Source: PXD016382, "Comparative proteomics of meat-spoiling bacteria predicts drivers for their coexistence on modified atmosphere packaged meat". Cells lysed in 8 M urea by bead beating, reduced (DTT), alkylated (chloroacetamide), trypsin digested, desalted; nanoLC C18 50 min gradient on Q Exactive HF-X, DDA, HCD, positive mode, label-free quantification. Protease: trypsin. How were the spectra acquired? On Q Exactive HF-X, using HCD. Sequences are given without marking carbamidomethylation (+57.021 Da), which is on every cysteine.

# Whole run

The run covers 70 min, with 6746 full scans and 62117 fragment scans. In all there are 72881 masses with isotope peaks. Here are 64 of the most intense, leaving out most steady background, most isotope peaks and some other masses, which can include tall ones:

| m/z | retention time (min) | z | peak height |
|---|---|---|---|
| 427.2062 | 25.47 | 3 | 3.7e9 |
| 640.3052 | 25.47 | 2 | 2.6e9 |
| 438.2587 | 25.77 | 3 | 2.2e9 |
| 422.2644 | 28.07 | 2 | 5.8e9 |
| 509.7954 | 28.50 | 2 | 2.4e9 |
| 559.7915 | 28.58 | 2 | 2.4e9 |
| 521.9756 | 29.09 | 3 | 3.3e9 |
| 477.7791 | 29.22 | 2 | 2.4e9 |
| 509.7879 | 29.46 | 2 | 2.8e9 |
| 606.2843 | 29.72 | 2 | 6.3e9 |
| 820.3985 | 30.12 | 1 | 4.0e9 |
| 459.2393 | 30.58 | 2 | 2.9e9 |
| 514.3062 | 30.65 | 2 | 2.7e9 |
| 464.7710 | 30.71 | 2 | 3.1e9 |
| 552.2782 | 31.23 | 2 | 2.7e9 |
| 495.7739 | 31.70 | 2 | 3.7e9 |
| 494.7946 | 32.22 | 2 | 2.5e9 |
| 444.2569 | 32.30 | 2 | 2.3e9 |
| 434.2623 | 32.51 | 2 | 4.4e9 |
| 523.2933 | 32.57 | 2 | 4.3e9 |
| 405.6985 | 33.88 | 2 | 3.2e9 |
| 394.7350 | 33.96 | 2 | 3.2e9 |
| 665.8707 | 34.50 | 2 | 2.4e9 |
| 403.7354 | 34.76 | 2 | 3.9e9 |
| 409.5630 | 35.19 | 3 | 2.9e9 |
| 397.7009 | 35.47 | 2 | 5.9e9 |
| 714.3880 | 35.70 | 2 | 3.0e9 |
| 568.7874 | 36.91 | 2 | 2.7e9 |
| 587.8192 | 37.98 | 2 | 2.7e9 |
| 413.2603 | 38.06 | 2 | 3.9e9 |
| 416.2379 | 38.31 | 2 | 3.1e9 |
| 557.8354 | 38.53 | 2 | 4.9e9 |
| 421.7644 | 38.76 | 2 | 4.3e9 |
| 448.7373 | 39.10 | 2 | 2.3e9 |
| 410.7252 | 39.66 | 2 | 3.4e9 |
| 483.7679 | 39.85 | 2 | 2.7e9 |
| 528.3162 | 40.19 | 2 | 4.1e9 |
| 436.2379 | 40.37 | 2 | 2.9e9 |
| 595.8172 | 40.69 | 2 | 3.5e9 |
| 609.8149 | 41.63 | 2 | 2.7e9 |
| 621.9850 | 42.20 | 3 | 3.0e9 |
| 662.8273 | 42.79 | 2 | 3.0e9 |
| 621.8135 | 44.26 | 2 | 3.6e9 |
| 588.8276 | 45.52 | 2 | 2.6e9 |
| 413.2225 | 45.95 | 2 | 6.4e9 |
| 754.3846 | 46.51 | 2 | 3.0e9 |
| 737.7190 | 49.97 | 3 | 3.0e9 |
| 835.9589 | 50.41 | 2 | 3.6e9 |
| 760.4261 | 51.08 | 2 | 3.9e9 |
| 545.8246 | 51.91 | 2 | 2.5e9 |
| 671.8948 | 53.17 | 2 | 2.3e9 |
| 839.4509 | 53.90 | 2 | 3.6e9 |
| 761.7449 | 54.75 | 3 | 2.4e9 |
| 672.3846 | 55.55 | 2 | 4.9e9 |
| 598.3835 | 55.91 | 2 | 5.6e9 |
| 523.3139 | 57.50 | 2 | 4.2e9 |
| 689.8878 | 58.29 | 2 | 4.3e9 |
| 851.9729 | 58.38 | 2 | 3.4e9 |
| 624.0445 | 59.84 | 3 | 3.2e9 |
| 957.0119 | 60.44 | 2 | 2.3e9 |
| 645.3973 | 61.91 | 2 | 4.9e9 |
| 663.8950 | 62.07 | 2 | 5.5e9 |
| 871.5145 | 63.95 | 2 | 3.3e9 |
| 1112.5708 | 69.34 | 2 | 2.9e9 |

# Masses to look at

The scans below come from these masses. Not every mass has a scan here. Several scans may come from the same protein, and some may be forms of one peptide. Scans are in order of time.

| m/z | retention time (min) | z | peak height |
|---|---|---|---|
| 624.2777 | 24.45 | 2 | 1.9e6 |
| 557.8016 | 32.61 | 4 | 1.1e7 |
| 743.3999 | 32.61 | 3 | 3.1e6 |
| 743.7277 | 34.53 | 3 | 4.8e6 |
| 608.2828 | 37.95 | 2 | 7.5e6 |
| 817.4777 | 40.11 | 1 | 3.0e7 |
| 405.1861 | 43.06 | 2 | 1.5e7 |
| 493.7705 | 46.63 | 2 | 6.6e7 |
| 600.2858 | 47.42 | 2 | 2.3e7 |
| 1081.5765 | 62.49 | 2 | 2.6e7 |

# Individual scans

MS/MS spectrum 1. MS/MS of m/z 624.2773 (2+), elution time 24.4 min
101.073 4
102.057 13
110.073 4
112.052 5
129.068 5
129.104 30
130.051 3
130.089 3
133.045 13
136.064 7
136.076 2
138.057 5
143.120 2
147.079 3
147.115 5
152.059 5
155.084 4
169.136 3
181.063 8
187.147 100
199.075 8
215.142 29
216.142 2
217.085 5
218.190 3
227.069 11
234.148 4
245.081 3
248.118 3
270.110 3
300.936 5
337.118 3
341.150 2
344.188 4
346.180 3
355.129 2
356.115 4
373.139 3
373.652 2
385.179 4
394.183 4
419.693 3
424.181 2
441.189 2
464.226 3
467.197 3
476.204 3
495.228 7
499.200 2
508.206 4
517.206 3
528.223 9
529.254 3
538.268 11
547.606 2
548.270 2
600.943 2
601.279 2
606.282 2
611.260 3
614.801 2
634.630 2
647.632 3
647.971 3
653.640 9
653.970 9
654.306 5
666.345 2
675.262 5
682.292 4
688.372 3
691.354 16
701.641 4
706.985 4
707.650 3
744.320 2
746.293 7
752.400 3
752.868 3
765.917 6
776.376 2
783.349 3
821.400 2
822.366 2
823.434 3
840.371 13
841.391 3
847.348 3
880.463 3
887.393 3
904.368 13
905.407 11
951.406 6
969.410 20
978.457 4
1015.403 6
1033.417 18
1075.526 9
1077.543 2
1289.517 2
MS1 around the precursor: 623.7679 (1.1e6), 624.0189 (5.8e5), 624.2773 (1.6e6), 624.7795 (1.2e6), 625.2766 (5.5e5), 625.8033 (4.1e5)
What each peak is:
y1 +K 147.115
y3 +MM(+31.99) 441.189
y4 +S 528.223
y5 +M(+15.99) 675.262
y6 +A 746.293
y6(2+) 373.652
y7 +T 847.348
y7(2+) 424.181
y8 +G 904.368
y9 +E 1033.417
y9(2+) 517.206
b2 +TI 215.142
b3 +E 344.188
y1-H2O 129.104
y1-NH3 130.089
y5-CH4SO 611.260
y7-CH4SO 783.349
y8-CH4SO 840.371
y9-CH4SO 969.410
y9-H2O 1015.403
y9-H2O(2+) 508.206
a2 187.147
imm(E) 102.057
Peptide: TIEGTAM(+15.99)SMM(+31.99)K 50%; or TIEGTAM(+15.99)SM(+31.99)MK 40%
Source protein: Phosphate acyltransferase (plsX, A0AAW8R9F9)

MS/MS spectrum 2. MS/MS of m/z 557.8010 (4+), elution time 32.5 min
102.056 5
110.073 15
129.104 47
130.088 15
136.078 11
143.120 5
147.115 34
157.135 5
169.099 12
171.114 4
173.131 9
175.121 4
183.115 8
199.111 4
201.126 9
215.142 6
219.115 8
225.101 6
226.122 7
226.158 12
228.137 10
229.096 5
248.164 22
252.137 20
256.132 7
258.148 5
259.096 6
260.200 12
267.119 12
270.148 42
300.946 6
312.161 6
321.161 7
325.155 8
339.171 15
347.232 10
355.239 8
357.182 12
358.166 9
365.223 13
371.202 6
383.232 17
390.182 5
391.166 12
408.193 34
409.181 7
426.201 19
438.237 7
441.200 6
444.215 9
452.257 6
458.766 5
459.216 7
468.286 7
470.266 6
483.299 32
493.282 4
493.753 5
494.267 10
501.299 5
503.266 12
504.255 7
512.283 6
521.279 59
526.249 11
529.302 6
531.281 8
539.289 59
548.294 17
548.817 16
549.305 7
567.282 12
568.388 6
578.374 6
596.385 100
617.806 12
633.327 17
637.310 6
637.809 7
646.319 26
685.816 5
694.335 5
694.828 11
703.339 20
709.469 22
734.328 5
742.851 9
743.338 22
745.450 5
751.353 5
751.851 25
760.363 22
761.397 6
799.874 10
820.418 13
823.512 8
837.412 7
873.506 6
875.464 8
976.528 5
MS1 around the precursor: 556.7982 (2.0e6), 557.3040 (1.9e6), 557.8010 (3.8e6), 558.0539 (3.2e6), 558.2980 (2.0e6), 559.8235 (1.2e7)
What each peak is:
y1 +K 147.115
y2 +T 248.164
y3 +V 347.232
y6 +GND 633.327
y8 +NK 875.464
y8(2+) 438.237
y10(2+) +EE 567.282
y11(2+) +T 617.806
y12(2+) +G 646.319
y13(2+) +N 703.339
y14(2+) +N 760.363
b2 +KP 226.158
b5 +TVG 483.299
b6 +L 596.385
b7 +L 709.469
b7(2+) 355.239
b8 +N 823.512
y1-H2O 129.104
y1-NH3 130.088
y9-H2O(2+) 493.753
y12-H2O(2+) 637.310
y12-NH3(2+) 637.809
y13-H2O(2+) 694.335
y13-NH3(2+) 694.828
y14-H2O(2+) 751.353
y14-NH3(2+) 751.851
b6-H2O 578.374
a6 568.388
int(TVG) 258.148
int(PTVGL) 468.286
imm(E) 102.056
Peptide: KPTVGLLNNGTEENKGNDVTK 99%
Source protein: Phosphate acyltransferase (plsX, A0AAW8R9F9)

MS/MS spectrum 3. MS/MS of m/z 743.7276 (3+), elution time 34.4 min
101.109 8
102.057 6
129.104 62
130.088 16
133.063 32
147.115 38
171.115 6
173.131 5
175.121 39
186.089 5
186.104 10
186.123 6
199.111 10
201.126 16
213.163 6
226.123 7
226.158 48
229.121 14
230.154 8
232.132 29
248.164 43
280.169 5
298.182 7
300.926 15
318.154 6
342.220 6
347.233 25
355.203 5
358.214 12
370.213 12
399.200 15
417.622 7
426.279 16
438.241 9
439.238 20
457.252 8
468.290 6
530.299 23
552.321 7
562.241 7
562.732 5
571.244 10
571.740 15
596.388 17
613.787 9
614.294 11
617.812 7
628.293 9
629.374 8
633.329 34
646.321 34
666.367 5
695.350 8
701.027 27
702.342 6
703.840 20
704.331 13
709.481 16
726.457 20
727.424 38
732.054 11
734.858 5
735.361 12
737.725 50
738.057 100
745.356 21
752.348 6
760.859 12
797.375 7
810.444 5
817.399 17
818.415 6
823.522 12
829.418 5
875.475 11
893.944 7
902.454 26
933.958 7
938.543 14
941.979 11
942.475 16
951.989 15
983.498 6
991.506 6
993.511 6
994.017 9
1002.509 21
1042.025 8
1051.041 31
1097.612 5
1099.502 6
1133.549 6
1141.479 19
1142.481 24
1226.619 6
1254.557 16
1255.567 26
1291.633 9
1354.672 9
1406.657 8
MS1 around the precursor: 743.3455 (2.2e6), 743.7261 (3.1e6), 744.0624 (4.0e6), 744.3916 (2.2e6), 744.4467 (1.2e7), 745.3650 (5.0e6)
Against scan 2, the neutral mass is about 0.99 Da heavier. Shared peaks include scan 2's y1, y2, y3, y6, y8, y8(2+), y11(2+) and y12(2+). Shifted by that mass, divided by the ion's charge: that scan's y13(2+) to 703.840, y14(2+) to 760.859.
What each peak is:
y1 +K 147.115
y2 +T 248.164
y3 +V 347.233
y6 +GND 633.329
y8 +NK 875.475
y8(2+) 438.241
y10 +EE 1133.549
y11(2+) +T 617.812
y12 +G 1291.633
y12(2+) 646.321
y13 +N(+0.98) 1406.657
y13(2+) 703.840
y14(2+) +N 760.859
y15(2+) +L 817.399
y17(2+) +GL 902.454
y18(2+) +V 951.989
y19(2+) +T 1002.509
y20(2+) +P 1051.041
y20(3+) 701.027
b2 +KP 226.158
b4 +TV 426.279
b6 +GL 596.388
b7 +L 709.481
b8 +N 823.522
b9 +N(+0.98) 938.543
b18(2+) 941.979
b19(2+) +V 991.506
b20(2+) +T 1042.025
y1-H2O 129.104
y1-NH3 130.088
y2-H2O 230.154
y14-NH3(2+) 752.348
y17-NH3(2+) 893.944
y19-H2O(2+) 993.511
a1 101.109
prec-H2O(3+) 737.725
prec-NH3(3+) 738.057
int(PTV-H2O) 280.169
int(PTV) 298.182
int(PTVG) 355.203
int(PTVGL) 468.290
imm(E) 102.057
b18(2+) iso1 942.475
y19-H2O(2+) iso1 994.017
Peptide: KPTVGLLNN(+0.98)GTEENKGNDVTK 99%
Source protein: Phosphate acyltransferase (plsX, A0AAW8R9F9)

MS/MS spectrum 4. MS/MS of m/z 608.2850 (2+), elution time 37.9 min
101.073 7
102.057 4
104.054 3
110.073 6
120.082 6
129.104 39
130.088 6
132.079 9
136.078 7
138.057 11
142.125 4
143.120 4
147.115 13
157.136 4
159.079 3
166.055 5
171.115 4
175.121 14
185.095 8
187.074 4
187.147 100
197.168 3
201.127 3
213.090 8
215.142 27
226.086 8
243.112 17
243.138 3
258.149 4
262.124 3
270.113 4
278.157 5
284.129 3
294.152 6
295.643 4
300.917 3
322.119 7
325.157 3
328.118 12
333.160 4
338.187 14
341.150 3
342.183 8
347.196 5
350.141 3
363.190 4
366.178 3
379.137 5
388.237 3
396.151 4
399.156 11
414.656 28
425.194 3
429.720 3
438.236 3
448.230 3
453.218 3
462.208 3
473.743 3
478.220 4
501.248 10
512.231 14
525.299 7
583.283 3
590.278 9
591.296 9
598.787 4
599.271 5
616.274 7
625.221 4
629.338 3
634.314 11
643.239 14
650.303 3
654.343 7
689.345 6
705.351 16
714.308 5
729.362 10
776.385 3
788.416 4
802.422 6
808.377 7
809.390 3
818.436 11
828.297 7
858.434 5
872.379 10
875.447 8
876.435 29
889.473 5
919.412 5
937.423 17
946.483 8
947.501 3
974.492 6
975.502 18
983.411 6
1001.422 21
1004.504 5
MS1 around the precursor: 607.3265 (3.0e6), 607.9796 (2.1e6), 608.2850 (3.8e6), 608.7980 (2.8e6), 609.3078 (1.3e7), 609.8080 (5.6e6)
What each peak is:
y1 +K 147.115
y2 +M(+15.99) 294.152
y3 +M 425.194
y4 +S 512.231
y6 +AM 714.308
y8 +GT 872.379
y9 +E 1001.422
b2 +TI 215.142
y1-H2O 129.104
y1-NH3 130.088
y4-CH4SO 448.230
y8-CH4SO 808.377
y9-CH4SO 937.423
y9-H2O 983.411
a2 187.147
prec-H2O(2+) 599.271
imm(E) 102.057
imm(M) 104.054
Peptide: TIEGTAMSMM(+15.99)K 50%; or TIEGTAMSM(+15.99)MK 50%
Source protein: Phosphate acyltransferase (plsX, A0AAW8R9F9)

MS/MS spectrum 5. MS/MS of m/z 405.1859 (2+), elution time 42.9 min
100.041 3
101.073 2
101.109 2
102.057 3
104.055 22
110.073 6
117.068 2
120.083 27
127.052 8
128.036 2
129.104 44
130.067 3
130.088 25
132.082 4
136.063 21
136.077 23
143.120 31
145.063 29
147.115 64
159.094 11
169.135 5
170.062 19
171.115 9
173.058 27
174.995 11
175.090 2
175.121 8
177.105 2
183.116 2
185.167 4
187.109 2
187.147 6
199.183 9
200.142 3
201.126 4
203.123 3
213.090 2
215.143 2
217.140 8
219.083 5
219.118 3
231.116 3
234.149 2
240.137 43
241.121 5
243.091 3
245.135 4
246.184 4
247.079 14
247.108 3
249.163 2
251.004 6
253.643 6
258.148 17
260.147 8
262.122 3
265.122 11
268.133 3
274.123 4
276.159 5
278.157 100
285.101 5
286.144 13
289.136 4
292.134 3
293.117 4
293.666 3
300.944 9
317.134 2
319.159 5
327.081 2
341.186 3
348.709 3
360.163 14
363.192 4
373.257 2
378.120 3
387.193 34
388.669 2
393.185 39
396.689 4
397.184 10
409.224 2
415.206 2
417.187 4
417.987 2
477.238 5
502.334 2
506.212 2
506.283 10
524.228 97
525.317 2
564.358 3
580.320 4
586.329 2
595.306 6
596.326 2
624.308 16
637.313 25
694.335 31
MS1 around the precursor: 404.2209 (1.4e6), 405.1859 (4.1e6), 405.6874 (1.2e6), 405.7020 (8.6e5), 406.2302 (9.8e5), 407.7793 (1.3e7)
What each peak is:
y1 +K 147.115
y2 +M 278.157
y3 +D 393.185
y4 +M 524.228
y5 +L 637.313
y5(2+) 319.159
y6 +G 694.335
b2 +N(+0.98)G 173.058
b3 +L 286.144
b4 +M 417.187
y1-H2O 129.104
y1-NH3 130.088
y2-H2O 260.147
y4-H2O 506.212
b3-H2O 268.133
a2 145.063
a3 258.148
int(GL-CO) 143.120
int(GL) 171.115
int(LM-CO) 217.140
int(MD-CO) 219.083
int(LM) 245.135
int(MD) 247.079
int(LMD) 360.163
int(MDM) 378.120
imm(K) 101.109
imm(M) 104.055
Peptide: N(+0.98)GLMDMK 99%
Source protein: Phosphate acyltransferase (plsX, A0AAW8R9F9)

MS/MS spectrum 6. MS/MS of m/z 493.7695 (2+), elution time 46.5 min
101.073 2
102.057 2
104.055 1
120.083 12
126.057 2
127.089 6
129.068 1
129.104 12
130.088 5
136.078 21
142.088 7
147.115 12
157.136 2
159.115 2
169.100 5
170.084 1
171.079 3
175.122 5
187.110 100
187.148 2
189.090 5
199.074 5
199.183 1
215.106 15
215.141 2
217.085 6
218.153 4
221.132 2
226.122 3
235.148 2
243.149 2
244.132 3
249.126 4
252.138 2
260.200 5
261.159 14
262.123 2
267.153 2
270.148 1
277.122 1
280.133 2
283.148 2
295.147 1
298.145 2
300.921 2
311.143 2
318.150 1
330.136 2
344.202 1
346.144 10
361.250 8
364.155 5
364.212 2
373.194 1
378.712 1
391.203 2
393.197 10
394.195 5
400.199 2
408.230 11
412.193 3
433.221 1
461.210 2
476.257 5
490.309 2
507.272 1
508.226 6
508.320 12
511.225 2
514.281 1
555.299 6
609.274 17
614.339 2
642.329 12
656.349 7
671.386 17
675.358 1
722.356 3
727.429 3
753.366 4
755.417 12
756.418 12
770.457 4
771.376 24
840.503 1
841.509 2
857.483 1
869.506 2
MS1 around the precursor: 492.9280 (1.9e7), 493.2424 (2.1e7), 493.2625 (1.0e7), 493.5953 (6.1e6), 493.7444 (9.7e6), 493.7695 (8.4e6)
What each peak is:
y1 +K 147.115
y2 +I 260.200
y3 +T 361.250
y4 +F 508.320
y5 +Y 671.386
y6 +V 770.457
y7 +S 857.483
b2 +ES 217.085
y1-H2O 129.104
y1-NH3 130.088
y4-H2O 490.309
b2-H2O 199.074
b3-H2O 298.145
b4-H2O 461.210
a1 102.057
a2 189.090
int(YFT) 412.193
imm(F) 120.083
imm(Y) 136.078
Peptide: ESVYFTIK 99%
Source protein: Phosphate acyltransferase (plsX, A0AAW8R9F9)
Probably co-isolated: GADRIELITDSMR (3+, m/z 492.93): b2 129.068, y1 175.122, y3 393.197, b4 400.199, y4 508.226, y5 609.274, b6 642.329, y6 722.356, b7 755.417

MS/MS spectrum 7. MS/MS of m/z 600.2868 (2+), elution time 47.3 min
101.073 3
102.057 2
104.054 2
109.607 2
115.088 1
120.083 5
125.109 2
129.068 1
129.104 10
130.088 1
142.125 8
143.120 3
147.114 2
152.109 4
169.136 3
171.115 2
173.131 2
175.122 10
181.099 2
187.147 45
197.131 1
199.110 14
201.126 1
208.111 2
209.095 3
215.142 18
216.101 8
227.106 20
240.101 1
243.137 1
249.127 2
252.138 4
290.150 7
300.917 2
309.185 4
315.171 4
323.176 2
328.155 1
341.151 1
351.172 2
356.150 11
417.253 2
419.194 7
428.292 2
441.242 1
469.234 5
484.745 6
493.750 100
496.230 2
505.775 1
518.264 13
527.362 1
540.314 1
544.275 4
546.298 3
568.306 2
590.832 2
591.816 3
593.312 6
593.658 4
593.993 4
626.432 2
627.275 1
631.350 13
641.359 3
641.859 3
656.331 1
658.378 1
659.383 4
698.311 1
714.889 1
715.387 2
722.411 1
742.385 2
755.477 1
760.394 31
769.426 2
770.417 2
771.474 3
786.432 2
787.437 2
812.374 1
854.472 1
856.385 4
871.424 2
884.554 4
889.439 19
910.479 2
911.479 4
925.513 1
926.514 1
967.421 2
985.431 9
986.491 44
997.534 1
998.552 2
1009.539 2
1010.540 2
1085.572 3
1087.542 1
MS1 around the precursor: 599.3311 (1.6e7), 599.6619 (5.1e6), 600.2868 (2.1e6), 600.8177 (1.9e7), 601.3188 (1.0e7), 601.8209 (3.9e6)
What each peak is:
y1 +K 147.114
y4 +SMM 496.230
y5 +M 627.275
y6 +A 698.311
y8 +GT 856.385
y9 +E 985.431
b2 +TI 215.142
y1-H2O 129.104
y1-NH3 130.088
y6-NH3(2+) 341.151
y9-H2O 967.421
b2-H2O 197.131
a2 187.147
imm(E) 102.057
imm(M) 104.054
Peptide: TIEGTAMSMMK 99%
Source protein: Phosphate acyltransferase (plsX, A0AAW8R9F9)
Probably co-isolated: KATLLVEEQQLELER (3+, m/z 600.34): y1 175.122, y3 417.253, b5 527.362, y4 546.298, b6 626.432, y5 659.383, b7 755.477, y6 787.437

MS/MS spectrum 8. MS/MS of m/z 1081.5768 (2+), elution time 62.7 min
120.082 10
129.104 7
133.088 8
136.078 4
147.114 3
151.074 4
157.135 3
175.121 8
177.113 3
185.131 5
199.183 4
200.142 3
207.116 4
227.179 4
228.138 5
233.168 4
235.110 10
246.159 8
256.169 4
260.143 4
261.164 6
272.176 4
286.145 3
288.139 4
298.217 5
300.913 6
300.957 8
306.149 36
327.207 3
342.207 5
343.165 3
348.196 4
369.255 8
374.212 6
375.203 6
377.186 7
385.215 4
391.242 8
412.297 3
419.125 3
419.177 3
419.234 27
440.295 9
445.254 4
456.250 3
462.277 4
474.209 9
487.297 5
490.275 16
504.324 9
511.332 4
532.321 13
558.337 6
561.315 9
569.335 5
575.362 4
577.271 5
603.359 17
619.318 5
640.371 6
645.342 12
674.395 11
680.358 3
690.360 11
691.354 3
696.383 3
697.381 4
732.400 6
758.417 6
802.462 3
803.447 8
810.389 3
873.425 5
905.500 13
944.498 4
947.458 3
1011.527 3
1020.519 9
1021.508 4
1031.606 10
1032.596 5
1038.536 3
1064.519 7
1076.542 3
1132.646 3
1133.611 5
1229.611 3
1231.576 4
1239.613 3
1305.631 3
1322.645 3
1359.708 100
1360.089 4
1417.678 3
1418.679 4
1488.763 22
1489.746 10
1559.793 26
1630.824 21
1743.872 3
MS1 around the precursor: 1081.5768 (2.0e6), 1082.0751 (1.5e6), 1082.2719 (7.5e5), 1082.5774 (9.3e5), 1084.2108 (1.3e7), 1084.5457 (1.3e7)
What each peak is:
y1 +R 175.121
y2 +A 246.159
y3 +E 375.203
y6 +GNV 645.342
y7 +I 758.417
y8 +F 905.500
y9 +D 1020.519
y10 +I 1133.611
y12 +PE 1359.708
y12(2+) 680.358
y13 +E 1488.763
y14 +A 1559.793
y15 +A 1630.824
b2 +AY 235.110
b3 +A 306.149
b4 +L 419.234
b5 +L 532.321
b6 +A 603.359
b7 +A 674.395
b8 +E 803.447
b3-H2O 288.139
b10-H2O 1011.527
a2 207.116
a4 391.242
a5 504.324
a6 575.362
int(AL-CO) 157.135
int(AL) 185.131
int(LL-CO) 199.183
int(LL) 227.179
int(FI-CO) 233.168
int(LAA) 256.169
int(FI) 261.164
int(ALL) 298.217
int(NVE) 343.165
int(YAL) 348.196
int(ALLA) 369.255
int(LAAE) 385.215
imm(F) 120.082
imm(Y) 136.078
Peptide: AYALLAAEPEIDFIGNVEAR 99%
Source protein: Phosphate acyltransferase (plsX, A0AAW8R9F9)

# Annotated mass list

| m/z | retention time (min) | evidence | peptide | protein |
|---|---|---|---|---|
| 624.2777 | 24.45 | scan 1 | TIEGTAM(+15.99)SMM(+31.99)K (site uncertain) | plsX |
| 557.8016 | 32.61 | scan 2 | KPTVGLLNNGTEENKGNDVTK | plsX |
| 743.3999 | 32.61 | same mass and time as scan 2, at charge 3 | KPTVGLLNNGTEENKGNDVTK | plsX |
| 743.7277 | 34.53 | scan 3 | KPTVGLLNN(+0.98)GTEENKGNDVTK | plsX |
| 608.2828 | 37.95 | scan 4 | TIEGTAMSMM(+15.99)K (site uncertain) | plsX |
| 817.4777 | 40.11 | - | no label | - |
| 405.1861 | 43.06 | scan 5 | N(+0.98)GLMDMK | plsX |
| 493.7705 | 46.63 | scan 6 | ESVYFTIK | plsX |
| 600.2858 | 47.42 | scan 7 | TIEGTAMSMMK | plsX |
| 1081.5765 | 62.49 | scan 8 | AYALLAAEPEIDFIGNVEAR | plsX |

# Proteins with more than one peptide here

- Scans 1, 2, 3, 4, 5, 6, 7 and 8: 5 peptides of Phosphate acyltransferase (plsX, A0AAW8R9F9). These scans cover residues 171-191, 193-212, 235-245, 267-273 and 303-310 of its 337 residues.